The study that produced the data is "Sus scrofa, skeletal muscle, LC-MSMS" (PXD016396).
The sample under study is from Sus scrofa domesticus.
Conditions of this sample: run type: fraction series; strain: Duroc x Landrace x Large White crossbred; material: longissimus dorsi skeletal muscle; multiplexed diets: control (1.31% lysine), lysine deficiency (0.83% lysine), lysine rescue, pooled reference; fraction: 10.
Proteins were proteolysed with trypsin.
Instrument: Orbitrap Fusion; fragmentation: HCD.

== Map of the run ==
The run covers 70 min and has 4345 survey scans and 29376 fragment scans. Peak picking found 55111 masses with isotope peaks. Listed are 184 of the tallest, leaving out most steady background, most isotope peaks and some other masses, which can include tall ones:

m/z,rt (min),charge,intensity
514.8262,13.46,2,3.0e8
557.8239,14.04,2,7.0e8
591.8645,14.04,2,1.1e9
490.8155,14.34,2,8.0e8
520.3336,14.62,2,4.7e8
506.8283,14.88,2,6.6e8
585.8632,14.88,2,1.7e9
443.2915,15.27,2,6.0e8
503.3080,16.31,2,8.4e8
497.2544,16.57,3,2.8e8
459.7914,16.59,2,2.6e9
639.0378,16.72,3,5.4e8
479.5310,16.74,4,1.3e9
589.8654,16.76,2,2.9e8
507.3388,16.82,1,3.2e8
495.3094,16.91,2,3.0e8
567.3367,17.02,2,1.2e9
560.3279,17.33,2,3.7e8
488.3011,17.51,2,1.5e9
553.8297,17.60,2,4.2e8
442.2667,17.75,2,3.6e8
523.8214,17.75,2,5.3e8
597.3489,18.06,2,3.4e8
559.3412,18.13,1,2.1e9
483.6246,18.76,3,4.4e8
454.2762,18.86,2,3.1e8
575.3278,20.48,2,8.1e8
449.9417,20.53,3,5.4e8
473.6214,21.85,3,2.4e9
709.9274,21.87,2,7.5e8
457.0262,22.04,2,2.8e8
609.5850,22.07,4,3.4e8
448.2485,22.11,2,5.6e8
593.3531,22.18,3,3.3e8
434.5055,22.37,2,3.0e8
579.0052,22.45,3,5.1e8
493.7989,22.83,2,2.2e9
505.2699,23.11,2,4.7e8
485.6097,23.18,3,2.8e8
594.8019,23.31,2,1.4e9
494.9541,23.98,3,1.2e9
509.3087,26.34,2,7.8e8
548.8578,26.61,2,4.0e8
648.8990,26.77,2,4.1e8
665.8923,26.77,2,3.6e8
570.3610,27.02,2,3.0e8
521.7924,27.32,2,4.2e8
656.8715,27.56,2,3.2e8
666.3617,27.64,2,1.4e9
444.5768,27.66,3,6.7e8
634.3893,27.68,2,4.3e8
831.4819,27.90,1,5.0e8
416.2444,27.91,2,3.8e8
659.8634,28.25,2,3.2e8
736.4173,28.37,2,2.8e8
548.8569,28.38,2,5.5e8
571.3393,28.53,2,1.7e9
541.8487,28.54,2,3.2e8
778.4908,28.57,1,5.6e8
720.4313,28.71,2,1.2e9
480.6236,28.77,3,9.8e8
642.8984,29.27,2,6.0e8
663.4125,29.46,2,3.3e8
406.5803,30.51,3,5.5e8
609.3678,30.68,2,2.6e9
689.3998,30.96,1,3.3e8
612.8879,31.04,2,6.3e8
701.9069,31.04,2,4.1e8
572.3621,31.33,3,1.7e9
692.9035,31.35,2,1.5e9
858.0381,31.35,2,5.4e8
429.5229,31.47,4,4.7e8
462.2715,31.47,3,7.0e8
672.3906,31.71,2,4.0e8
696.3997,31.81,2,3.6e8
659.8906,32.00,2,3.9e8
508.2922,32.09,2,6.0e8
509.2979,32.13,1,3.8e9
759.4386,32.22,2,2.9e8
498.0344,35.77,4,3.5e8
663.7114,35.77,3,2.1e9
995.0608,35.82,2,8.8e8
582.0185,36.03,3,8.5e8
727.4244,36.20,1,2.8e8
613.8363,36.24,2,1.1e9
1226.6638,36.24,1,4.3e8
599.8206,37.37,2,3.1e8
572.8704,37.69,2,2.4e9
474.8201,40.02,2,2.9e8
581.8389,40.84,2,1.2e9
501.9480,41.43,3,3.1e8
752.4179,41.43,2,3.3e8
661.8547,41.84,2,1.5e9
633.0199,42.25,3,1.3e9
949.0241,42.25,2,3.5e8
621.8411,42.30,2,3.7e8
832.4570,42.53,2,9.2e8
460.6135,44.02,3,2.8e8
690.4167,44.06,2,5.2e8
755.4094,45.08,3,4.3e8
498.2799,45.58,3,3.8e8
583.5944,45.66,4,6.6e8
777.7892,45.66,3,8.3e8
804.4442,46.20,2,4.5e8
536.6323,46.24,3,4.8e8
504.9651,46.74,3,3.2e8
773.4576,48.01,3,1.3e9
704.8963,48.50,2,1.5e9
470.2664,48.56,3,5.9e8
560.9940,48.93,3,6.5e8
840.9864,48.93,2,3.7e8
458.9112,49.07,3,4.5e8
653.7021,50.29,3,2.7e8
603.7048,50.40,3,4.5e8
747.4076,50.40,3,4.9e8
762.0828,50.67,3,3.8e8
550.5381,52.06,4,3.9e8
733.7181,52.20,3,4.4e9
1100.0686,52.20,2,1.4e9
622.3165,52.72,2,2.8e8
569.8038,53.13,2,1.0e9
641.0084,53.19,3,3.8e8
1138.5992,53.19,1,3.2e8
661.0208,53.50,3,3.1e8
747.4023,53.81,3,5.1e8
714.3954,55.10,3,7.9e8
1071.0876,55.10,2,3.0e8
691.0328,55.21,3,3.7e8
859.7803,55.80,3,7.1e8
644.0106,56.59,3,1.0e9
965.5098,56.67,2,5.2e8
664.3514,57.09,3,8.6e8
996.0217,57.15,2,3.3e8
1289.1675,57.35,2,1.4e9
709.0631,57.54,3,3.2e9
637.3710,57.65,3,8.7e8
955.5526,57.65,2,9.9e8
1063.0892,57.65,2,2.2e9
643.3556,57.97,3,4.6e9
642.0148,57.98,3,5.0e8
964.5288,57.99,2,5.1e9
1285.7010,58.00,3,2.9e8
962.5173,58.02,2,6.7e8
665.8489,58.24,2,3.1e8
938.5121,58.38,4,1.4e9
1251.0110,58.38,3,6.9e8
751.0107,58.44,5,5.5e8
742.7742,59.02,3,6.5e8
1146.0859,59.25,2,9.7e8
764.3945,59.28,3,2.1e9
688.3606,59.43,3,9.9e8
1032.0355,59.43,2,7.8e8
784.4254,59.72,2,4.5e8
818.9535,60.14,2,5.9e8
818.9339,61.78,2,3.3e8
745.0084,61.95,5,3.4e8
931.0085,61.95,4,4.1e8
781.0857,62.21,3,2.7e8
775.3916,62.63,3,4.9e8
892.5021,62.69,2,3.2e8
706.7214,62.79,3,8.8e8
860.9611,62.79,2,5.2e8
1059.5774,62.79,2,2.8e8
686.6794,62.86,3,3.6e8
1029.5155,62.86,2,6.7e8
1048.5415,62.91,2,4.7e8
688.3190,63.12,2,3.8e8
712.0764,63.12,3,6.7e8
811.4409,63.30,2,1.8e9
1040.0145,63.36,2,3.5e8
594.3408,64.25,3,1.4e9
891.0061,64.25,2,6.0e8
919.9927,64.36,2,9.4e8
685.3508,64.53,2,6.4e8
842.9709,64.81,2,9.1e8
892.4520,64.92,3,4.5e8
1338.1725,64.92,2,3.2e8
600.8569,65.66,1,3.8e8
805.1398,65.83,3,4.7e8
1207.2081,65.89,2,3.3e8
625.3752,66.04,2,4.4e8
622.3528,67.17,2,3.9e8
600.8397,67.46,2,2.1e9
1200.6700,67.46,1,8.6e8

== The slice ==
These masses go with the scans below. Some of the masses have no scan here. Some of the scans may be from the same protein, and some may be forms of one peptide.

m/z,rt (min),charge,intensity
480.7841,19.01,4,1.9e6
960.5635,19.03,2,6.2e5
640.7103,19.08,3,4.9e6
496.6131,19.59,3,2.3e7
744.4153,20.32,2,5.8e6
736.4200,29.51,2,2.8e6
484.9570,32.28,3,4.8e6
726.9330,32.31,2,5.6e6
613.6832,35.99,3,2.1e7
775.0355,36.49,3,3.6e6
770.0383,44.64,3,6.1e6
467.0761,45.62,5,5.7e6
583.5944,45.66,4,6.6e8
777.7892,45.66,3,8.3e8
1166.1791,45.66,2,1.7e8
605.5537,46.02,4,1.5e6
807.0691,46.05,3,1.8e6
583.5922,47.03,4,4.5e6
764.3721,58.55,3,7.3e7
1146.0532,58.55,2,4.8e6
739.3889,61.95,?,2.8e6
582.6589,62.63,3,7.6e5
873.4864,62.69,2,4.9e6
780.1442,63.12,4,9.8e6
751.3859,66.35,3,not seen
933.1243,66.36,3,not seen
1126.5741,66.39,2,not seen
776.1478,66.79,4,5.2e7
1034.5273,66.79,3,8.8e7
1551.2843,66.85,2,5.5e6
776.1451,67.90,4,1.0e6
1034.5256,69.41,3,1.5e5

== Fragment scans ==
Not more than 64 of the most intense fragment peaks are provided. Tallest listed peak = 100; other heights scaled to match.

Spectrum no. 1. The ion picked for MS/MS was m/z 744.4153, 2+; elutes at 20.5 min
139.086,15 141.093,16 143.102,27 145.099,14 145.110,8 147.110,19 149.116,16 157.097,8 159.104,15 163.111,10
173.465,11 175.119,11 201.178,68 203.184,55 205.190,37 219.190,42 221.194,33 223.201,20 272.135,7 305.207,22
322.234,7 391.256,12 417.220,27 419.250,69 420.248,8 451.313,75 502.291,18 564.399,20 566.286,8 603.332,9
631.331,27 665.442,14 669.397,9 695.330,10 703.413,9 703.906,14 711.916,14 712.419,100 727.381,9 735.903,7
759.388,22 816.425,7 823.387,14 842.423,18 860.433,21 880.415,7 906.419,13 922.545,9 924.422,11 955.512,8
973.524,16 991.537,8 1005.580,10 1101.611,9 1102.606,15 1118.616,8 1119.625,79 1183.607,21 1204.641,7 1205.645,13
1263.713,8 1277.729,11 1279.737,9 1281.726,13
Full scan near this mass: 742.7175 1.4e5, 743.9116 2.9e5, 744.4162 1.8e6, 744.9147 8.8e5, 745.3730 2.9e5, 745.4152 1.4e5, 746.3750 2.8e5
Annotation: 451.313 (y1) | 564.399 (y2) | 665.442 (y3) | 922.545 (y5) | 419.250 (b1) | 566.286 (b2) | 695.330 (b3) | 823.387 (b4) | 924.422 (b5) | 1005.580 (y6-CH4SO) | 502.291 (b2-CH4SO) | 631.331 (b3-CH4SO) | 759.388 (b4-CH4SO) | 860.433 (b5-CH4SO) | 906.419 (b5-H2O) | 973.524 (b6-CH4SO) | 391.256 (a1) | 712.419 (prec-CH4SO(2+)) | 735.903 (prec-NH3(2+))
ID: [iTRAQ8plex]-NM[Oxidation]EQTIK[iTRAQ8plex] [99%]

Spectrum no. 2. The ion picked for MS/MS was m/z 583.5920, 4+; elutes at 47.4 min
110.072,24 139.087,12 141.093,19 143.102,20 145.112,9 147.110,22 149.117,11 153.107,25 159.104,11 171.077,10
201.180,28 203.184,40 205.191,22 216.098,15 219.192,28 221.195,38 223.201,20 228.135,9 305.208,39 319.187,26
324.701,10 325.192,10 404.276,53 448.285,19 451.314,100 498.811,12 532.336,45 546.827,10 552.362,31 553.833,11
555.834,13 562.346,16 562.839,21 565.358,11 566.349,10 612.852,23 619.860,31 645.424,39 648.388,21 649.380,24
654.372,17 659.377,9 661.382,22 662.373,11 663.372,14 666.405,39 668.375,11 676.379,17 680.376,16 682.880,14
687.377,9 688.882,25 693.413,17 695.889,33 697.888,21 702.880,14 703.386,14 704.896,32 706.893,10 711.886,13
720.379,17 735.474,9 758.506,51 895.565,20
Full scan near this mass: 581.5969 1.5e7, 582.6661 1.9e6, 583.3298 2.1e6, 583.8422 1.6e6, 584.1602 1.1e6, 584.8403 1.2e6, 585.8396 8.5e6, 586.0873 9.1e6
Annotation: 451.314 (y1) | 693.413 (y3) | 404.276 (b1) | 532.336 (b2) | 645.424 (b3) | 758.506 (b4) | 895.565 (b5) | 448.285 (b5(2+)) | 555.834 (b7(2+)) | 612.852 (b8(2+)) | 663.372 (b9(2+)) | 706.893 (b10(2+)) | 562.346 (y2-NH3) | 546.827 (b7-H2O(2+)) | 654.372 (b9-H2O(2+)) | 697.888 (b10-H2O(2+)) | 110.072 (H immonium)
ID: [iTRAQ8plex]-VQLLHSQNTSLINQK[iTRAQ8plex] [99%]

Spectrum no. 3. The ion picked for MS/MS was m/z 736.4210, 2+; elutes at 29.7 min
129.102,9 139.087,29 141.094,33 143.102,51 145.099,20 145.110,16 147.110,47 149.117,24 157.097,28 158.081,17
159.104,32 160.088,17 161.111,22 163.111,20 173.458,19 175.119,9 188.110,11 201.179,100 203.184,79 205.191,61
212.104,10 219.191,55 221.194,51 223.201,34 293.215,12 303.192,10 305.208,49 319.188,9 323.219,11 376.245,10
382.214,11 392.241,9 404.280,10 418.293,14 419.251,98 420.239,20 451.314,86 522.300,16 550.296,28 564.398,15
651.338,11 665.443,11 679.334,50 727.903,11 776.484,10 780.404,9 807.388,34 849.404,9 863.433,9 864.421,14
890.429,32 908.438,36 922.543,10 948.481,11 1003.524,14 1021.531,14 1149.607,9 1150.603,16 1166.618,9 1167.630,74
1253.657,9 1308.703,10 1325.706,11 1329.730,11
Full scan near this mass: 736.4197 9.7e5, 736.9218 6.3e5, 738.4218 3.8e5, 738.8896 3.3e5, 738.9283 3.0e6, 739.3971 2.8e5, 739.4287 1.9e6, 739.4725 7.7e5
Against scan 1, the neutral mass is about 15.99 Da lighter. Shared peaks include that scan's b1, y1, y2, y3 and y5. Moved by the same mass: that scan's b2 to 550.296, b3 to 679.334, b4 to 807.388, b5 to 908.438.
Annotation: 451.314 (y1) | 564.398 (y2) | 665.443 (y3) | 922.543 (y5) | 419.251 (b1) | 550.296 (b2) | 679.334 (b3) | 807.388 (b4) | 908.438 (b5) | 1021.531 (b6) | 890.429 (b5-H2O) | 522.300 (a2) | 651.338 (a3) | 727.903 (prec-NH3(2+)) | 305.208 (whole tag)
ID: [iTRAQ8plex]-NMEQTIK[iTRAQ8plex] [99%]

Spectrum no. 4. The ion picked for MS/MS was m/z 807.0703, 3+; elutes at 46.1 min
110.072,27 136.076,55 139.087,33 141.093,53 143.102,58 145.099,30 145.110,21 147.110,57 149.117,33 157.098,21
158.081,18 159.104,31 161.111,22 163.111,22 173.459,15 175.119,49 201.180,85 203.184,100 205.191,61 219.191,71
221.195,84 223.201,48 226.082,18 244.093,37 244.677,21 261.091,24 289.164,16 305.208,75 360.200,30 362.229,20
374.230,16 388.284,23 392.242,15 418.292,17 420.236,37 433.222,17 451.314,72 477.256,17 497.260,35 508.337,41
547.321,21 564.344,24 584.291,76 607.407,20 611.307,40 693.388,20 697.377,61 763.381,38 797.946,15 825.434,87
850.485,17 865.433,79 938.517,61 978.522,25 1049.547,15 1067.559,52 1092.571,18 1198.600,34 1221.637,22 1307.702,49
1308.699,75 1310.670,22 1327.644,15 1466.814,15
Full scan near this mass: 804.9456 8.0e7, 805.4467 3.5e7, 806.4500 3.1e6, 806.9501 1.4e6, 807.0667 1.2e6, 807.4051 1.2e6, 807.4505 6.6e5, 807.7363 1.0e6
Annotation: 175.119 (y1) | 289.164 (y2) | 360.200 (y3) | 497.260 (y4) | 584.291 (y5) | 697.377 (y6) | 825.434 (y7) | 938.517 (y8) | 1067.559 (y9) | 1198.600 (y10) | 1327.644 (y11) | 564.344 (b2) | 693.388 (b3) | 865.433 (b5) | 433.222 (b5(2+)) | 978.522 (b6) | 1092.571 (b7) | 611.307 (b8(2+)) | 1049.547 (y9-H2O) | 547.321 (b2-NH3) | 110.072 (H immonium)
ID: K[iTRAQ8plex]MEGDLNEMEIQLSHANR [95%]

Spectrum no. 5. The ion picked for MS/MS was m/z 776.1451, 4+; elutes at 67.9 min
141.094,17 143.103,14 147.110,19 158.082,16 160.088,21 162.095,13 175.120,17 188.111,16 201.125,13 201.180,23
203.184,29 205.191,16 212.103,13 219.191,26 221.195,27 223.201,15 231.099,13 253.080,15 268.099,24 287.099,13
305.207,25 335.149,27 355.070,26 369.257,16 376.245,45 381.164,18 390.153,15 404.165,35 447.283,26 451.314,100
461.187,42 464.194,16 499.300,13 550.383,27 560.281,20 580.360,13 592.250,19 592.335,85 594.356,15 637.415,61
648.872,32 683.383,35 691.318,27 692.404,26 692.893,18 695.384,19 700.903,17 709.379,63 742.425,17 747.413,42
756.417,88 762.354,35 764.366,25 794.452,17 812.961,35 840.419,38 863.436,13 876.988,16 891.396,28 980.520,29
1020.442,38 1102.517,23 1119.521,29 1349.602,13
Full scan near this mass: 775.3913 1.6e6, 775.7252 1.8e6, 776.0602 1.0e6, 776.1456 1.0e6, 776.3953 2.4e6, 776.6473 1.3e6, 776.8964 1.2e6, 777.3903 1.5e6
Annotation: 175.120 (y1) | 335.149 (y2) | 464.194 (y3) | 592.250 (y4) | 691.318 (y5) | 762.354 (y6) | 891.396 (y7) | 1020.442 (y8) | 1119.521 (y9) | 1349.602 (y11) | 369.257 (b1(2+)) | 499.300 (b3(2+)) | 592.335 (b5(2+)) | 648.872 (b6(2+)) | 692.404 (b7(2+)) | 756.417 (b8(2+)) | 812.961 (b9(2+)) | 876.988 (b10(2+)) | 683.383 (b7-H2O(2+)) | 747.413 (b8-H2O(2+))
ID: [iTRAQ8plex]-K[iTRAQ8plex]MEADLSQLQTEVEEAVQEC[Carbamidomethyl]R [99%]
Further peaks fit a co-eluting peptide: [iTRAQ8plex]-AAFDMFDADGGGDISVK[iTRAQ8plex]/3 at m/z 775.39, with 447.283 (b2) | 451.314 (y1) | 550.383 (y2) | 594.356 (b3) | 637.415 (y3) | 709.379 (b4) | 840.419 (b5) | 1102.517 (b7)

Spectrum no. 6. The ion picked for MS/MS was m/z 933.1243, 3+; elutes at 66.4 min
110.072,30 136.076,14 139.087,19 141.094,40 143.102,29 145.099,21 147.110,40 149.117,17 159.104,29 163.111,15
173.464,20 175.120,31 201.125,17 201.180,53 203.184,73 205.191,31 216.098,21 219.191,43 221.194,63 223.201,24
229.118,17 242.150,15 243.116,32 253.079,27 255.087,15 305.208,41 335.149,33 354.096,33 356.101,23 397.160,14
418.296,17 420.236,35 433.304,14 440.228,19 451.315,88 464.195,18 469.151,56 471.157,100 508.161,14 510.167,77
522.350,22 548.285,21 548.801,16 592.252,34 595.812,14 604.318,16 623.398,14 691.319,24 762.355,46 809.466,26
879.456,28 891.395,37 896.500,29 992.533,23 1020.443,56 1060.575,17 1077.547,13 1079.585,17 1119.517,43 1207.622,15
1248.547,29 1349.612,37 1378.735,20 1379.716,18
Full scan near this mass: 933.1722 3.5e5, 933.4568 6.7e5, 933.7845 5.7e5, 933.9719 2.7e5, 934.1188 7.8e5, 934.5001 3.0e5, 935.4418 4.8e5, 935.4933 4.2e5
Against scan 5, this peptide measures about 304.20 Da lighter. Shared peaks include scan 5's y3, y4, y5, y6, y7, y8, y9 and y11. Shifted by that mass, divided by the ion's charge: that scan's b5(2+) to 440.228, b8(2+) to 604.318.
Annotation: 175.120 (y1) | 335.149 (y2) | 464.195 (y3) | 592.252 (y4) | 691.319 (y5) | 762.355 (y6) | 891.395 (y7) | 1020.443 (y8) | 1119.517 (y9) | 1248.547 (y10) | 1349.612 (y11) | 879.456 (b5) | 440.228 (b5(2+)) | 992.533 (b6) | 1079.585 (b7) | 1207.622 (b8) | 604.318 (b8(2+)) | 595.812 (b8-NH3(2+))
ID: K[iTRAQ8plex]MEADLSQLQTEVEEAVQEC[Carbamidomethyl]R [80%] / [iTRAQ8plex]-KMEADLSQLQTEVEEAVQEC[Carbamidomethyl]R [20%]

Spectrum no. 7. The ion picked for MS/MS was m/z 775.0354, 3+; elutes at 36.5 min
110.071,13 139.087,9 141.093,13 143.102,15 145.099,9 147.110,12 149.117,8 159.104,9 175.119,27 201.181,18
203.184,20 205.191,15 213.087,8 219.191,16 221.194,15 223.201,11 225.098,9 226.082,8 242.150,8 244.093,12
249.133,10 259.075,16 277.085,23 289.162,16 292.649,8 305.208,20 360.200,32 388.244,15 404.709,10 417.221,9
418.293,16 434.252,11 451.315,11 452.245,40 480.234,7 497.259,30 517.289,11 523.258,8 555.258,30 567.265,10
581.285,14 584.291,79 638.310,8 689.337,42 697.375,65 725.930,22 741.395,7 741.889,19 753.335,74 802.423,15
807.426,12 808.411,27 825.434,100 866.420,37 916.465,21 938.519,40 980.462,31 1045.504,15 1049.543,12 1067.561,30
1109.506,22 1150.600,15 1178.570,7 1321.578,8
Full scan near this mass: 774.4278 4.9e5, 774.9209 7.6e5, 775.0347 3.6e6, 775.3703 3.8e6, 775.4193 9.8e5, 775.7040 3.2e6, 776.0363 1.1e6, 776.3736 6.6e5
Compared with scan 4, this peptide measures about 96.10 Da lighter. Recurring here: that scan's y2, y3, y4, y5, y6, y7, y8 and y9.
Annotation: 175.119 (y1) | 289.162 (y2) | 360.200 (y3) | 497.259 (y4) | 249.133 (y4(2+)) | 584.291 (y5) | 292.649 (y5(2+)) | 697.375 (y6) | 825.434 (y7) | 938.519 (y8) | 1067.561 (y9) | 452.245 (b1) | 638.310 (b3) | 753.335 (b4) | 866.420 (b5) | 980.462 (b6) | 1109.506 (b7) | 480.234 (y4-NH3) | 567.265 (y5-NH3) | 807.426 (y7-H2O) | 808.411 (y7-NH3) | 404.709 (y7-NH3(2+)) | 1049.543 (y9-H2O) | 1150.600 (y10-CH4SO) | 689.337 (b4-CH4SO) | 802.423 (b5-CH4SO) | 916.465 (b6-CH4SO) | 225.098 (SH internal) | 226.082 (NE-H2O internal) | 242.150 (IQ internal) | 244.093 (NE internal) | 259.075 (EM[Oxidation]-H2O internal) | 277.085 (EM[Oxidation] internal) | 110.071 (H immonium)
ID: [iTRAQ8plex]-M[Oxidation]EGDLNEM[Oxidation]EIQLSHANR [99%]

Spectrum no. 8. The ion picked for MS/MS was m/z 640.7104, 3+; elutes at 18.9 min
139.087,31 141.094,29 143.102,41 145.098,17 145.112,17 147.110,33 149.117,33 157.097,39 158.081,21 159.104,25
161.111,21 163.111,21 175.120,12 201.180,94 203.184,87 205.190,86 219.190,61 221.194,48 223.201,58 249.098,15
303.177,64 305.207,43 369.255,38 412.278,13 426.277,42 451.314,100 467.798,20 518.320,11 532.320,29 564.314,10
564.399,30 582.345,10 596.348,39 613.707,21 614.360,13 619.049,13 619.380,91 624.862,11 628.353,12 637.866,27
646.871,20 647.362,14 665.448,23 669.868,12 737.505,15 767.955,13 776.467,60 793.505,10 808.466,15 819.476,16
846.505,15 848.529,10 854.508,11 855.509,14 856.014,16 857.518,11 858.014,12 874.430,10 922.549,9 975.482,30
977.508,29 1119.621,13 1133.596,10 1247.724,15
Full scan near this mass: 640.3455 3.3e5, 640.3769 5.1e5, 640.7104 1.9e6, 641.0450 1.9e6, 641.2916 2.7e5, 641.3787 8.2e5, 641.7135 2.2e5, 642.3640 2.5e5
Relative to scan 1, the neutral mass is about 432.29 Da heavier. Recurring here: scan 1's y1, y2, y3 and y5.
Annotation: 451.314 (y1) | 564.399 (y2) | 665.448 (y3) | 793.505 (y4) | 922.549 (y5) | 737.505 (b1) | 369.255 (b1(2+)) | 426.277 (b2(2+)) | 564.314 (b4(2+)) | 628.353 (b5(2+)) | 776.467 (y4-NH3) | 1119.621 (y7-CH4SO) | 669.868 (b6-H2O(2+)) | 619.380 (prec-CH4SO(3+))
ID: [iTRAQ8plex]-K[iTRAQ8plex]NM[Oxidation]EQTIK[iTRAQ8plex] [99%]

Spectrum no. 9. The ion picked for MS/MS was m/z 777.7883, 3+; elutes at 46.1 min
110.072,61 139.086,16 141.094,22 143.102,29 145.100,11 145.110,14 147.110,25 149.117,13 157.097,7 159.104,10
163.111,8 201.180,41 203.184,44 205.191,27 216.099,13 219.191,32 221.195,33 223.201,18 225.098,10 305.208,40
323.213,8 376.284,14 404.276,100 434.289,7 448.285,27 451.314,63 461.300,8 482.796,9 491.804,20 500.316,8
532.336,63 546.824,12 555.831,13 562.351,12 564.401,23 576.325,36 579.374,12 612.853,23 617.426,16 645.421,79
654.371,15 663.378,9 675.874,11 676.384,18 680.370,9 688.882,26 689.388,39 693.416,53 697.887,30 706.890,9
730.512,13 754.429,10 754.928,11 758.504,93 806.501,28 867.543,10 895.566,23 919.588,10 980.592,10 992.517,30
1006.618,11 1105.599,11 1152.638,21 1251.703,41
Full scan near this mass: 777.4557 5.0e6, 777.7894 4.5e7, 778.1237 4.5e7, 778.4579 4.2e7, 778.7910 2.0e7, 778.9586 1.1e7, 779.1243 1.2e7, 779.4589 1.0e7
Same neutral mass as scan 2, at another charge. Shared peaks include that scan's b5, b5(2+), b7(2+), b8(2+), b9(2+), b10(2+), y1 and y3.
Annotation: 451.314 (y1) | 579.374 (y2) | 693.416 (y3) | 806.501 (y4) | 919.588 (y5) | 1006.618 (y6) | 404.276 (b1) | 532.336 (b2) | 645.421 (b3) | 758.504 (b4) | 895.566 (b5) | 448.285 (b5(2+)) | 491.804 (b6(2+)) | 555.831 (b7(2+)) | 612.853 (b8(2+)) | 663.378 (b9(2+)) | 706.890 (b10(2+)) | 434.289 (y1-NH3) | 562.351 (y2-NH3) | 676.384 (y3-NH3) | 482.796 (b6-H2O(2+)) | 546.824 (b7-H2O(2+)) | 654.371 (b9-H2O(2+)) | 697.887 (b10-H2O(2+)) | 754.429 (b11-H2O(2+)) | 754.928 (b11-NH3(2+)) | 376.284 (a1) | 617.426 (a3) | 730.512 (a4) | 216.099 (SQ internal) | 225.098 (HS internal) | 110.072 (H immonium)
ID: [iTRAQ8plex]-VQLLHSQNTSLINQK[iTRAQ8plex] [99%]

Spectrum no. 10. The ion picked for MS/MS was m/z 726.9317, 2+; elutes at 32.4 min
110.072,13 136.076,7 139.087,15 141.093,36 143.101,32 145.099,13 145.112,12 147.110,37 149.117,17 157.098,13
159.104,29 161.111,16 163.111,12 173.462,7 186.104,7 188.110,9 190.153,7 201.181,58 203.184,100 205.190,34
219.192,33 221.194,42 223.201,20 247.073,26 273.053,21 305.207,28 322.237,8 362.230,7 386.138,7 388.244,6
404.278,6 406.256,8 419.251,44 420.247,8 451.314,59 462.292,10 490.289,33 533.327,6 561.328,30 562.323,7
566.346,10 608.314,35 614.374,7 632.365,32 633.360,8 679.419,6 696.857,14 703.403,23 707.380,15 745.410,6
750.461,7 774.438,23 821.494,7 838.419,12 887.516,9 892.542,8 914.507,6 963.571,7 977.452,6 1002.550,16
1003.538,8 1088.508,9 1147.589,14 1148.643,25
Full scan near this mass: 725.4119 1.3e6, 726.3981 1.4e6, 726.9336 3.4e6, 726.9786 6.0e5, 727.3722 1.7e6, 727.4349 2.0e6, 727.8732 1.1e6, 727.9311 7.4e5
Annotation: 451.314 (y1) | 566.346 (y2) | 679.419 (y3) | 750.461 (y4) | 821.494 (y5) | 892.542 (y6) | 963.571 (y7) | 419.251 (b1) | 490.289 (b2) | 561.328 (b3) | 632.365 (b4) | 703.403 (b5) | 774.438 (b6) | 887.516 (b7) | 1002.550 (b8) | 462.292 (a2) | 533.327 (a3)
ID: [iTRAQ8plex]-NAAAAALDK[iTRAQ8plex] [99%]

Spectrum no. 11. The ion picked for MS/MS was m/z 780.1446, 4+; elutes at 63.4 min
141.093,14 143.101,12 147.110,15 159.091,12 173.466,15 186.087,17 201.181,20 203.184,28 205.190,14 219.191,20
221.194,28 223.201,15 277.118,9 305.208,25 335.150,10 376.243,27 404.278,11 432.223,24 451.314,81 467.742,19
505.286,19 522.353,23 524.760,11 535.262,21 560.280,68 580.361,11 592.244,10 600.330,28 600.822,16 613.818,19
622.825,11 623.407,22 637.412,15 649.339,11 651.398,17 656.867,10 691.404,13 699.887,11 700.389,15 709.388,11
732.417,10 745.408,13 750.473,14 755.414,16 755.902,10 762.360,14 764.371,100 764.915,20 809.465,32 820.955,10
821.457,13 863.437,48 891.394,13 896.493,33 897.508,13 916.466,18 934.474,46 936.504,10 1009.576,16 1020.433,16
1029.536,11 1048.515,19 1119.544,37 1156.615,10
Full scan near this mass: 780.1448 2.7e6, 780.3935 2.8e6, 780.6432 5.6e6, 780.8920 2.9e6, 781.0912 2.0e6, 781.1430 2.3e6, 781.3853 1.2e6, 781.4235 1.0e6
Relative to scan 5, this peptide measures about 16.00 Da heavier. Shared peaks include scan 5's y2, y4, y6, y7 and y8. Moved by the same mass, divided by the ion's charge: scan 5's b5(2+) to 600.330, b6(2+) to 656.867, b7(2+) to 700.389, b9(2+) to 820.955.
Annotation: 335.150 (y2) | 592.244 (y4) | 762.360 (y6) | 891.394 (y7) | 1020.433 (y8) | 600.330 (b5(2+)) | 656.867 (b6(2+)) | 700.389 (b7(2+)) | 820.955 (b9(2+)) | 755.414 (b8-H2O(2+)) | 755.902 (b8-NH3(2+)) | 821.457 (b9(2+)+i)
ID: [iTRAQ8plex]-K[iTRAQ8plex]M[Oxidation]EADLSQLQTEVEEAVQEC[Carbamidomethyl]R [85%]

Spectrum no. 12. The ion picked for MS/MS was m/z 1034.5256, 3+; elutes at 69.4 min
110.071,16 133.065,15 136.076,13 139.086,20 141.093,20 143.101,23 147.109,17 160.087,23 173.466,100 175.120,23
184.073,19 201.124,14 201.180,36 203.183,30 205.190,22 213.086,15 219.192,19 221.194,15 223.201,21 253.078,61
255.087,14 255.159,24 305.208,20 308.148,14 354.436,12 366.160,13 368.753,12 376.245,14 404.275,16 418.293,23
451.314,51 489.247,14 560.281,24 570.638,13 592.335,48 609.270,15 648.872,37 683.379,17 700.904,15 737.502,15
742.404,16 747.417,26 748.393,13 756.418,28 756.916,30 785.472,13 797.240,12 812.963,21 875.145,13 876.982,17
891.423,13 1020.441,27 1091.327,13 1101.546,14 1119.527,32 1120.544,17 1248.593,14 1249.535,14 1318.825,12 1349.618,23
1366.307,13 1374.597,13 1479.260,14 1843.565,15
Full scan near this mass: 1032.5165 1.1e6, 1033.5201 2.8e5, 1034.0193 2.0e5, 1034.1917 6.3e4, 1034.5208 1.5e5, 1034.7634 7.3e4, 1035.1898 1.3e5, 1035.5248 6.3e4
Same neutral mass as scan 5, in a different charge state, but 2 min later. The peaks in common include scan 5's b6(2+), b8(2+), b9(2+), b10(2+), y1, y8, y9 and y11.
Annotation: 175.120 (y1) | 1020.441 (y8) | 1119.527 (y9) | 1349.618 (y11) | 737.502 (b1) | 592.335 (b5(2+)) | 648.872 (b6(2+)) | 756.418 (b8(2+)) | 812.963 (b9(2+)) | 876.982 (b10(2+)) | 683.379 (b7-H2O(2+)) | 747.417 (b8-H2O(2+)) | 756.916 (b8(2+)+i)
ID: [iTRAQ8plex]-K[iTRAQ8plex]MEADLSQLQTEVEEAVQEC[Carbamidomethyl]R [90%]

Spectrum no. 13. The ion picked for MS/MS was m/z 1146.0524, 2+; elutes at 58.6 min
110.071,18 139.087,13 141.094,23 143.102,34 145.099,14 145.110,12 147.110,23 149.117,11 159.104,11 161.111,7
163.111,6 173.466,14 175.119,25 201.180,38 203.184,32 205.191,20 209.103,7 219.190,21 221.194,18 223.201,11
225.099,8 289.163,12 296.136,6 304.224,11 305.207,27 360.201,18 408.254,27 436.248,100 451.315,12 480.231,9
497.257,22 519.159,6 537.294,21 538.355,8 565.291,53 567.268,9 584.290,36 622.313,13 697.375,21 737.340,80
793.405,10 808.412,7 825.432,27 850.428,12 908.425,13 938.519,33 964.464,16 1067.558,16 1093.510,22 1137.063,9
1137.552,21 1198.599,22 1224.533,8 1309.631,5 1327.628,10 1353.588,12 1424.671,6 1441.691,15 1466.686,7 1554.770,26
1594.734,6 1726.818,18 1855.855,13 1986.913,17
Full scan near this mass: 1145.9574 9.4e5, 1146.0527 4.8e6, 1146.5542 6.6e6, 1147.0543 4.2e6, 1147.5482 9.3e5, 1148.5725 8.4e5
Compared with scan 7, this peptide measures about 31.99 Da lighter. Shared peaks include scan 7's y2, y3, y4, y5, y6, y7, y8 and y9.
Annotation: 175.119 (y1) | 289.163 (y2) | 360.201 (y3) | 497.257 (y4) | 584.290 (y5) | 697.375 (y6) | 825.432 (y7) | 938.519 (y8) | 1067.558 (y9) | 1198.599 (y10) | 1327.628 (y11) | 1441.691 (y12) | 1554.770 (y13) | 1726.818 (y15) | 1855.855 (y16) | 436.248 (b1) | 565.291 (b2) | 622.313 (b3) | 737.340 (b4) | 850.428 (b5) | 964.464 (b6) | 1093.510 (b7) | 1224.533 (b8) | 1353.588 (b9) | 1466.686 (b10) | 1594.734 (b11) | 480.231 (y4-NH3) | 567.268 (y5-NH3) | 808.412 (y7-NH3) | 1309.631 (y11-H2O) | 1424.671 (y12-NH3) | 408.254 (a1) | 537.294 (a2) | 1137.063 (prec-H2O(2+)) | 1137.552 (prec-NH3(2+)) | 209.103 (HA internal) | 225.099 (SH internal) | 296.136 (SHA internal) | 110.071 (H immonium)
ID: [iTRAQ8plex]-MEGDLNEMEIQLSHANR [99%]

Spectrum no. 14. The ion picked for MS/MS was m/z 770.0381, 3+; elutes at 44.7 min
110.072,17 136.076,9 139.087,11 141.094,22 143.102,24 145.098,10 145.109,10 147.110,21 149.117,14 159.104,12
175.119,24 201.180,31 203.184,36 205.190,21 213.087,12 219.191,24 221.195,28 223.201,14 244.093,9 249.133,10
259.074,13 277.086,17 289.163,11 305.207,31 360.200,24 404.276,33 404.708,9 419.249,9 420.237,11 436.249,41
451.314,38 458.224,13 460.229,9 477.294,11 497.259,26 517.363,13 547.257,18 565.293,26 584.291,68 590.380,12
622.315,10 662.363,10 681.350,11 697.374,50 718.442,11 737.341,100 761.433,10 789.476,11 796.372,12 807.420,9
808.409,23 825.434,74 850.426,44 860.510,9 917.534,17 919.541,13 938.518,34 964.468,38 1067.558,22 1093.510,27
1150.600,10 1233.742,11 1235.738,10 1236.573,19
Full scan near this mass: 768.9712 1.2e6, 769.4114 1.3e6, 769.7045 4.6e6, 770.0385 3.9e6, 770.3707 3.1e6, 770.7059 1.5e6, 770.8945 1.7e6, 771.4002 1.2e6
Annotation: 175.119 (y1) | 289.163 (y2) | 360.200 (y3) | 497.259 (y4) | 249.133 (y4(2+)) | 584.291 (y5) | 697.374 (y6) | 825.434 (y7) | 938.518 (y8) | 1067.558 (y9) | 436.249 (b1) | 565.293 (b2) | 622.315 (b3) | 737.341 (b4) | 850.426 (b5) | 964.468 (b6) | 1093.510 (b7) | 807.420 (y7-H2O) | 808.409 (y7-NH3) | 404.708 (y7-NH3(2+)) | 1150.600 (y10-CH4SO) | 244.093 (NE internal) | 259.074 (EM[Oxidation]-H2O internal) | 277.086 (EM[Oxidation] internal) | 110.072 (H immonium)
ID: [iTRAQ8plex]-MEGDLNEM[Oxidation]EIQLSHANR picked at isotope +1 [99%]

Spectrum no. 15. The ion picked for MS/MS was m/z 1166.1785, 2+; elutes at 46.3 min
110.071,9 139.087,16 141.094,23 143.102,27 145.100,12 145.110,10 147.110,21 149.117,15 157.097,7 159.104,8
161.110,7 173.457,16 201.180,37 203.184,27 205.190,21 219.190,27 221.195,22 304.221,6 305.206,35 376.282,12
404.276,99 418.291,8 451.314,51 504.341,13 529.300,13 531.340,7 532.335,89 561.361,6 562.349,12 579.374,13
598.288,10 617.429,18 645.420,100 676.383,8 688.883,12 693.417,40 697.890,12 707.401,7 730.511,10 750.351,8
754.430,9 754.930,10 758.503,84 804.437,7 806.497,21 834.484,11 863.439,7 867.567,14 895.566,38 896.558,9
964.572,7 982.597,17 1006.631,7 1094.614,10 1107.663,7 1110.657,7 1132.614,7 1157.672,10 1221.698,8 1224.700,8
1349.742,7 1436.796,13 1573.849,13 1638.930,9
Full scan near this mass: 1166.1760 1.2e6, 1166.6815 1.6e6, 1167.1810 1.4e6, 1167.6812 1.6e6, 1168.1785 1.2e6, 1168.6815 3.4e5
Same neutral mass as scan 9, in a different charge state and at about the same time. The peaks in common include scan 9's b3, b4, b5, y1, y2, y3, y4 and y6.
Annotation: 451.314 (y1) | 579.374 (y2) | 693.417 (y3) | 806.497 (y4) | 1006.631 (y6) | 1107.663 (y7) | 1221.698 (y8) | 1436.796 (y10) | 1573.849 (y11) | 404.276 (b1) | 532.335 (b2) | 645.420 (b3) | 758.503 (b4) | 895.566 (b5) | 982.597 (b6) | 1110.657 (b7) | 1224.700 (b8) | 1638.930 (b12) | 561.361 (y2-H2O) | 562.349 (y2-NH3) | 676.383 (y3-NH3) | 964.572 (b6-H2O) | 697.890 (b10-H2O(2+)) | 754.430 (b11-H2O(2+)) | 754.930 (b11-NH3(2+)) | 376.282 (a1) | 504.341 (a2) | 617.429 (a3) | 730.511 (a4) | 867.567 (a5) | 1157.672 (prec-NH3(2+)) | 110.071 (H immonium)
ID: [iTRAQ8plex]-VQLLHSQNTSLINQK[iTRAQ8plex] [99%]

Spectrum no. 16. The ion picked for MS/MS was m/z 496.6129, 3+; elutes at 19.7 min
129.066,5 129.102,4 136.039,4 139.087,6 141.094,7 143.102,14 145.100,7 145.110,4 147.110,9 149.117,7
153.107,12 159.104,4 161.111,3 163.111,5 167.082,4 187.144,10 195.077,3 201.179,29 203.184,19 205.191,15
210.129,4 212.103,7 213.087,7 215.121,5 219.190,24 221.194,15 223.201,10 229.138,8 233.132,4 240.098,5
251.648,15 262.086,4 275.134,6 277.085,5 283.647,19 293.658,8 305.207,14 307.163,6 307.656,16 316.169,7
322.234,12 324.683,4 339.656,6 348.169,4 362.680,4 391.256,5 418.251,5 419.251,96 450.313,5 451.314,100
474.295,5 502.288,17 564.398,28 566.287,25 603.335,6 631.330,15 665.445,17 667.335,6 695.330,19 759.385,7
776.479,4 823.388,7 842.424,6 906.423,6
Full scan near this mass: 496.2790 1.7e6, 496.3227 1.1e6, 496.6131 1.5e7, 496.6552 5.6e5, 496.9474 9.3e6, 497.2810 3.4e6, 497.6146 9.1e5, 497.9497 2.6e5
Same neutral mass as scan 1, in a different charge state. Recurring here: that scan's b1, b2, b3, b4, y1, y2 and y3.
Annotation: 451.314 (y1) | 564.398 (y2) | 665.445 (y3) | 419.251 (b1) | 566.287 (b2) | 695.330 (b3) | 823.388 (b4) | 776.479 (y4-NH3) | 502.288 (b2-CH4SO) | 631.330 (b3-CH4SO) | 759.385 (b4-CH4SO) | 906.423 (b5-H2O) | 391.256 (a1) | 667.335 (a3) | 277.085 (M[Oxidation]E internal)
ID: [iTRAQ8plex]-NM[Oxidation]EQTIK[iTRAQ8plex] [99%]

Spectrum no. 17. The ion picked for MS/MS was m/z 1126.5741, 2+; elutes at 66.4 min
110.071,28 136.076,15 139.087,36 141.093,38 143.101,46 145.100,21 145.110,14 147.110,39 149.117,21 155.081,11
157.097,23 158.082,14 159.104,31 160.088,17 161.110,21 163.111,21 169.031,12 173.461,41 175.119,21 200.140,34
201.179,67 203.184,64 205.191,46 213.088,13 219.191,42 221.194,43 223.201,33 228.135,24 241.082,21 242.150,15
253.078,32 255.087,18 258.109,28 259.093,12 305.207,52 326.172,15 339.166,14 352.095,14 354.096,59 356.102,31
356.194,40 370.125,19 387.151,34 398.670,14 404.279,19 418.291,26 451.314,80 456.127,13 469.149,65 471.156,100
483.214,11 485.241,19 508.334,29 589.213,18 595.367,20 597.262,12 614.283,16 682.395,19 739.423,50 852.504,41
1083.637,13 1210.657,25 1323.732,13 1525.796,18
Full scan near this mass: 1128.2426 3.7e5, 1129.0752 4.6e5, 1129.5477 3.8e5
Annotation: 451.314 (y1) | 508.334 (y2) | 595.367 (y3) | 682.395 (y4) | 739.423 (y5) | 852.504 (y6) | 1210.657 (y9) | 1323.732 (y10) | 1525.796 (y12) | 228.135 (b2) | 356.194 (b3) | 485.241 (b4) | 614.283 (b5) | 339.166 (b3-NH3) | 597.262 (b5-NH3) | 200.140 (a2) | 387.151 (QEE internal)
ID: NLQEEISDLTEQLGSSGK[iTRAQ8plex] [99%]

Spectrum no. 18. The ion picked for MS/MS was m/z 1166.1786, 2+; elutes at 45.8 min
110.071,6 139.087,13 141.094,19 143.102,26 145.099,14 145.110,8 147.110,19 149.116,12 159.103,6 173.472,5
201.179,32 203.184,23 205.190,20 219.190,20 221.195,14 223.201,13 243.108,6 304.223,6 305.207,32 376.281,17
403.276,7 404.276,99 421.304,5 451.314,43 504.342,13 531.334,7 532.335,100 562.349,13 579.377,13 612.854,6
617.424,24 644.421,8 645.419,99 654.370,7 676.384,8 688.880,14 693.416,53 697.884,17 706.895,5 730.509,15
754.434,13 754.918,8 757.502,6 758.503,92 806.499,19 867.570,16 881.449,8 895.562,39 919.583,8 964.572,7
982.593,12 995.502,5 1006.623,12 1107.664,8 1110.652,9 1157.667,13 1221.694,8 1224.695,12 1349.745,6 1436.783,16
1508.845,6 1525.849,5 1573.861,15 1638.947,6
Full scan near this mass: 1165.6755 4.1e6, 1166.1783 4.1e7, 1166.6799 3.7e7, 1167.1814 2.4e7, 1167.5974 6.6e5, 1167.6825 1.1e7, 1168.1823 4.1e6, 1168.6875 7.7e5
The same precursor as scan 15 and at about the same time. The peaks in common include scan 15's y2, y3, y4, y6, y7, y8, y10 and y11.
Annotation: 451.314 (y1) | 579.377 (y2) | 693.416 (y3) | 806.499 (y4) | 919.583 (y5) | 1006.623 (y6) | 1107.664 (y7) | 1221.694 (y8) | 1349.745 (y9) | 1436.783 (y10) | 1573.861 (y11) | 404.276 (b1) | 532.335 (b2) | 645.419 (b3) | 758.503 (b4) | 895.562 (b5) | 982.593 (b6) | 1110.652 (b7) | 1224.695 (b8) | 612.854 (b8(2+)) | 706.895 (b10(2+)) | 1525.849 (b11) | 1638.947 (b12) | 562.349 (y2-NH3) | 676.384 (y3-NH3) | 964.572 (b6-H2O) | 654.370 (b9-H2O(2+)) | 697.884 (b10-H2O(2+)) | 1508.845 (b11-NH3) | 754.434 (b11-H2O(2+)) | 754.918 (b11-NH3(2+)) | 376.281 (a1) | 504.342 (a2) | 617.424 (a3) | 730.509 (a4) | 867.570 (a5) | 1157.667 (prec-NH3(2+)) | 243.108 (QN internal) | 110.071 (H immonium)
ID: [iTRAQ8plex]-VQLLHSQNTSLINQK[iTRAQ8plex] [99%]

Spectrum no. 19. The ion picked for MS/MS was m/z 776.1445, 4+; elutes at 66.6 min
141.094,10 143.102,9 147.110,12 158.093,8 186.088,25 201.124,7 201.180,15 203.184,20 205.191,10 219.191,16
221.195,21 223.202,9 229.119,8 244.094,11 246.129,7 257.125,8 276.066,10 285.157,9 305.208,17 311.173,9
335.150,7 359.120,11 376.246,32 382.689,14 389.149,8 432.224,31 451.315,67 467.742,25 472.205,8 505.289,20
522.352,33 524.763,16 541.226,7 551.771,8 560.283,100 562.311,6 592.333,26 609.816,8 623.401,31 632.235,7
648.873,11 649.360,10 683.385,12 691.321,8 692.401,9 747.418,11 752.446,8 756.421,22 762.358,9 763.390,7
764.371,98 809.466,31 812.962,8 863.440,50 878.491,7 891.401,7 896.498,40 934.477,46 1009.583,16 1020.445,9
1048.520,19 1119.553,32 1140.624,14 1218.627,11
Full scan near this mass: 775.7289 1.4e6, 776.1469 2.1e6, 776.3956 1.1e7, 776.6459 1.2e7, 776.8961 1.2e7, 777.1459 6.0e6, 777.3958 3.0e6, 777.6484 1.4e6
Same precursor as scan 5. Shared peaks include scan 5's b7(2+), b8(2+), b9(2+), y2, y5, y6, y7 and y8.
Annotation: 335.150 (y2) | 691.321 (y5) | 762.358 (y6) | 891.401 (y7) | 1020.445 (y8) | 592.333 (b5(2+)) | 648.873 (b6(2+)) | 692.401 (b7(2+)) | 756.421 (b8(2+)) | 812.962 (b9(2+)) | 158.093 (y1-NH3) | 683.385 (b7-H2O(2+)) | 747.418 (b8-H2O(2+))
ID: [iTRAQ8plex]-K[iTRAQ8plex]MEADLSQLQTEVEEAVQEC[Carbamidomethyl]R [90%]
Further peaks fit a co-eluting peptide: [iTRAQ8plex]-AEGSDVANAVLDGADC[Carbamidomethyl]IMLSGETAK[iTRAQ8plex]/4 at m/z 776.40, with 562.311 (b3) | 623.401 (y3) | 752.446 (y4) | 764.371 (b5) | 809.466 (y5) | 863.440 (b6) | 896.498 (y6) | 934.477 (b7) | 1009.583 (y7) | 1048.520 (b8) | 1140.624 (y8) | 1218.627 (b10)

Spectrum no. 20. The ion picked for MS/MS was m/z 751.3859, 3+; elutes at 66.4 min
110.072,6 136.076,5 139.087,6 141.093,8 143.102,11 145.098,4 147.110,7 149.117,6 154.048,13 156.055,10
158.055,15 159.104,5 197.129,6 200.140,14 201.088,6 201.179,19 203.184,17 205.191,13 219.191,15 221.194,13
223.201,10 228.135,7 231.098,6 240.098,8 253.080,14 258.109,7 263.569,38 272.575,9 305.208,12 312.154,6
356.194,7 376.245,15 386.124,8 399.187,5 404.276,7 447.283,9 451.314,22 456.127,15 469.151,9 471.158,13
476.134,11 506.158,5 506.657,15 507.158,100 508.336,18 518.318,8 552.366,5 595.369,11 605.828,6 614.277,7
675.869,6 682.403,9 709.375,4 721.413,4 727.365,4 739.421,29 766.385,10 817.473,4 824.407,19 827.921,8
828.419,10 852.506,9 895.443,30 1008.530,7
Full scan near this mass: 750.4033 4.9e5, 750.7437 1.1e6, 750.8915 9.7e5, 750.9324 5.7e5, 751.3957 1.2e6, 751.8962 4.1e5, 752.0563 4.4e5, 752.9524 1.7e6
Same neutral mass as scan 17, in a different charge state and at about the same time. The peaks in common include scan 17's b3, b5, y1, y2, y3, y4, y5 and y6.
Annotation: 451.314 (y1) | 508.336 (y2) | 595.369 (y3) | 682.403 (y4) | 739.421 (y5) | 852.506 (y6) | 605.828 (y9(2+)) | 228.135 (b2) | 356.194 (b3) | 614.277 (b5) | 727.365 (b6) | 721.413 (y5-H2O) | 200.140 (a2)
ID: NLQEEISDLTEQLGSSGK[iTRAQ8plex] [99%]

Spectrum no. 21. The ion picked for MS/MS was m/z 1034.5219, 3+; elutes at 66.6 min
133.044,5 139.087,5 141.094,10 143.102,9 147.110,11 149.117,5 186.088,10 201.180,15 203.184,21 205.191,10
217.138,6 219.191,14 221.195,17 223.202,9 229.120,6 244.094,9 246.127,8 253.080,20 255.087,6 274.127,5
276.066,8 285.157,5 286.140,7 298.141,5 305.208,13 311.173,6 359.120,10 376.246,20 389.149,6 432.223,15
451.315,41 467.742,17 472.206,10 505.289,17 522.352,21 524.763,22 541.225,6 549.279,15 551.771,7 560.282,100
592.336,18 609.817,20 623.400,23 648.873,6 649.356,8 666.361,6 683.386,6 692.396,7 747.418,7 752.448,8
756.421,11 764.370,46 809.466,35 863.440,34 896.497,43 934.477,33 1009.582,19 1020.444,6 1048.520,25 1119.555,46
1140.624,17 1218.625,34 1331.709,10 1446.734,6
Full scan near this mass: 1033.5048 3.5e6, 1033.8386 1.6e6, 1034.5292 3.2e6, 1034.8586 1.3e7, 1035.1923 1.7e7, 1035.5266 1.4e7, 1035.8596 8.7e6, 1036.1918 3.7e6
Same neutral mass as scan 19, in a different charge state and at about the same time. Recurring here: scan 19's b5(2+), b6(2+), b7(2+), b8(2+) and y8.
Annotation: 1020.444 (y8) | 592.336 (b5(2+)) | 648.873 (b6(2+)) | 692.396 (b7(2+)) | 756.421 (b8(2+)) | 683.386 (b7-H2O(2+)) | 747.418 (b8-H2O(2+)) | 133.044 (C(cam) immonium)
ID: [iTRAQ8plex]-K[iTRAQ8plex]MEADLSQLQTEVEEAVQEC[Carbamidomethyl]R [90%]

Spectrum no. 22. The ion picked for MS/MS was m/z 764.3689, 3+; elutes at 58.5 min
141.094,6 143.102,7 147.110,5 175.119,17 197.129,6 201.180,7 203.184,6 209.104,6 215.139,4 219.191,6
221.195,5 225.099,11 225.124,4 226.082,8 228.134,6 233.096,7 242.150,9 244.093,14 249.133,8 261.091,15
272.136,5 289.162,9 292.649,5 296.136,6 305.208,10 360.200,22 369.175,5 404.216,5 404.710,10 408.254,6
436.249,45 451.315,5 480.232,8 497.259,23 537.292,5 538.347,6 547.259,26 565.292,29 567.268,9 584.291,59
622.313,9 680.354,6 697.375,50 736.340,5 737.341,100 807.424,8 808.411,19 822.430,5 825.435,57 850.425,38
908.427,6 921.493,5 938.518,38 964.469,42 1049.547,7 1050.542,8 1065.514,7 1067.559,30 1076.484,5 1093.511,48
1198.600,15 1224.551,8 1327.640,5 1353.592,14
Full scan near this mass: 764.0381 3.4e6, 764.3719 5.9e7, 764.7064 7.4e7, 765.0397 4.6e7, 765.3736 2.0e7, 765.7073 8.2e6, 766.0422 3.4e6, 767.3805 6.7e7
The same neutral mass as scan 13, at another charge and at about the same time. Shared peaks include scan 13's y4, y5, y6, y7, y8, y9, y10 and y11.
Annotation: 175.119 (y1) | 289.162 (y2) | 360.200 (y3) | 497.259 (y4) | 249.133 (y4(2+)) | 584.291 (y5) | 292.649 (y5(2+)) | 697.375 (y6) | 825.435 (y7) | 938.518 (y8) | 1067.559 (y9) | 1198.600 (y10) | 1327.640 (y11) | 436.249 (b1) | 565.292 (b2) | 622.313 (b3) | 737.341 (b4) | 850.425 (b5) | 964.469 (b6) | 1093.511 (b7) | 1224.551 (b8) | 1353.592 (b9) | 272.136 (y2-NH3) | 480.232 (y4-NH3) | 567.268 (y5-NH3) | 680.354 (y6-NH3) | 807.424 (y7-H2O) | 808.411 (y7-NH3) | 404.216 (y7-H2O(2+)) | 404.710 (y7-NH3(2+)) | 921.493 (y8-NH3) | 1049.547 (y9-H2O) | 1050.542 (y9-NH3) | 1076.484 (b7-NH3) | 408.254 (a1) | 822.430 (a5) | 1065.514 (a7) | 209.104 (HA internal) | 225.099 (SH internal) | 226.082 (NE-H2O internal) | 228.134 (LN internal) | 233.096 (EM-CO internal) | 242.150 (IQ internal) | 244.093 (NE internal) | 261.091 (EM internal) | 296.136 (SHA internal)
ID: [iTRAQ8plex]-MEGDLNEMEIQLSHANR [99%]

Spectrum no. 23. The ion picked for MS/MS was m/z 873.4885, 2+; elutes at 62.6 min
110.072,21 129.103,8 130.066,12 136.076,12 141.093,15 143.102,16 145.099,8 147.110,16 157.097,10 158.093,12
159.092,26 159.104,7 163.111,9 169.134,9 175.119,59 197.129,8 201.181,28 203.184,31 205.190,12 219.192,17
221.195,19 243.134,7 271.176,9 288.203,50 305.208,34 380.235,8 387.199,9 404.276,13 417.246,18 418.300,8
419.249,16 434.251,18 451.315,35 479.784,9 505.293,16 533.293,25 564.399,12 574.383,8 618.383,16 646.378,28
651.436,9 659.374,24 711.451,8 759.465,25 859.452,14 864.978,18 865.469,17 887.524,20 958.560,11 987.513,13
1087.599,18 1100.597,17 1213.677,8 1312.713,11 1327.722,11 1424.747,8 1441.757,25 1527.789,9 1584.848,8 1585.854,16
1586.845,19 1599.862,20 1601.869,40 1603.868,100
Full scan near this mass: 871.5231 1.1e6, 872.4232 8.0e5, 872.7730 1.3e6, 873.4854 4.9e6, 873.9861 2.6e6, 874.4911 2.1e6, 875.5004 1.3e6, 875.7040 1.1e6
Annotation: 175.119 (y1) | 288.203 (y2) | 417.246 (y3) | 659.374 (y5) | 859.452 (y7) | 987.513 (y8) | 1100.597 (y9) | 1213.677 (y10) | 1327.722 (y11) | 419.249 (b1) | 533.293 (b2) | 646.378 (b3) | 759.465 (b4) | 887.524 (b5) | 958.560 (b6) | 1087.599 (b7) | 158.093 (y1-NH3) | 271.176 (y2-NH3) | 1312.713 (b9-NH3) | 1441.757 (b10-NH3) | 618.383 (a3) | 864.978 (prec-NH3(2+))
ID: [iTRAQ8plex]-NNLLQAELEELR [99%]

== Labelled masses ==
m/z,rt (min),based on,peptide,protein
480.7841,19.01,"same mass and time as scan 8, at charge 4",[iTRAQ8plex]-K[iTRAQ8plex]NM[Oxidation]EQTIK[iTRAQ8plex],MYH7
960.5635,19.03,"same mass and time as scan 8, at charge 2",[iTRAQ8plex]-K[iTRAQ8plex]NM[Oxidation]EQTIK[iTRAQ8plex],MYH7
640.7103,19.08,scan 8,[iTRAQ8plex]-K[iTRAQ8plex]NM[Oxidation]EQTIK[iTRAQ8plex],MYH7
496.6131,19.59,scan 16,[iTRAQ8plex]-NM[Oxidation]EQTIK[iTRAQ8plex],MYH7
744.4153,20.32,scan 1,[iTRAQ8plex]-NM[Oxidation]EQTIK[iTRAQ8plex],MYH7
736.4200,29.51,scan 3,[iTRAQ8plex]-NMEQTIK[iTRAQ8plex],MYH7
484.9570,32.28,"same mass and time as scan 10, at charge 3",[iTRAQ8plex]-NAAAAALDK[iTRAQ8plex],MYH7
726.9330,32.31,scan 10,[iTRAQ8plex]-NAAAAALDK[iTRAQ8plex],MYH7
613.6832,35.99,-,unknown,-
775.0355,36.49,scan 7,[iTRAQ8plex]-M[Oxidation]EGDLNEM[Oxidation]EIQLSHANR,MYH7
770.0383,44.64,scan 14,[iTRAQ8plex]-MEGDLNEM[Oxidation]EIQLSHANR picked at isotope +1,MYH7
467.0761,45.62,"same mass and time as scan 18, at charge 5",[iTRAQ8plex]-VQLLHSQNTSLINQK[iTRAQ8plex],MYH7
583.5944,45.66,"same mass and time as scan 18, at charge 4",[iTRAQ8plex]-VQLLHSQNTSLINQK[iTRAQ8plex],MYH7
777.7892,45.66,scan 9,[iTRAQ8plex]-VQLLHSQNTSLINQK[iTRAQ8plex],MYH7
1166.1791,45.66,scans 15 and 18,[iTRAQ8plex]-VQLLHSQNTSLINQK[iTRAQ8plex],MYH7
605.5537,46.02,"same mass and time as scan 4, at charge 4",K[iTRAQ8plex]MEGDLNEMEIQLSHANR,MYH7
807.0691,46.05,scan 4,K[iTRAQ8plex]MEGDLNEMEIQLSHANR,MYH7
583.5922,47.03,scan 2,[iTRAQ8plex]-VQLLHSQNTSLINQK[iTRAQ8plex],MYH7
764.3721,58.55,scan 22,[iTRAQ8plex]-MEGDLNEMEIQLSHANR,MYH7
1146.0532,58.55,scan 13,[iTRAQ8plex]-MEGDLNEMEIQLSHANR,MYH7
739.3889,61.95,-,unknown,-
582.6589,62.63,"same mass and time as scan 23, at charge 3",[iTRAQ8plex]-NNLLQAELEELR,MYH7
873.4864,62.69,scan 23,[iTRAQ8plex]-NNLLQAELEELR,MYH7
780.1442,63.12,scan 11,[iTRAQ8plex]-K[iTRAQ8plex]M[Oxidation]EADLSQLQTEVEEAVQEC[Carbamidomethyl]R,MYH7
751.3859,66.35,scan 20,NLQEEISDLTEQLGSSGK[iTRAQ8plex],MYH7
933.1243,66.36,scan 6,K[iTRAQ8plex]MEADLSQLQTEVEEAVQEC[Carbamidomethyl]R (site uncertain),MYH7
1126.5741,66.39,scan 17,NLQEEISDLTEQLGSSGK[iTRAQ8plex],MYH7
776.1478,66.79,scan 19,[iTRAQ8plex]-K[iTRAQ8plex]MEADLSQLQTEVEEAVQEC[Carbamidomethyl]R,MYH7
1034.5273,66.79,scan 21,[iTRAQ8plex]-K[iTRAQ8plex]MEADLSQLQTEVEEAVQEC[Carbamidomethyl]R,MYH7
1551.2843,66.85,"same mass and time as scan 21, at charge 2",[iTRAQ8plex]-K[iTRAQ8plex]MEADLSQLQTEVEEAVQEC[Carbamidomethyl]R,MYH7
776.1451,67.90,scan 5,[iTRAQ8plex]-K[iTRAQ8plex]MEADLSQLQTEVEEAVQEC[Carbamidomethyl]R,MYH7
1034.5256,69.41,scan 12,[iTRAQ8plex]-K[iTRAQ8plex]MEADLSQLQTEVEEAVQEC[Carbamidomethyl]R,MYH7

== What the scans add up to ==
- Scans 1, 2, 3, 4, 5, 6, 7, 8, 9, 10, 11, 12, 13, 14, 15, 16, 17, 18, 19, 20, 21, 22 and 23: 9 peptides of Myosin-7 (MYH7, P79293). These scans cover residues 1436-1444, 1504-1521, 1617-1634, 1678-1689, 1713-1727, 1729-1749 and 1784-1791 of its 1935 residues.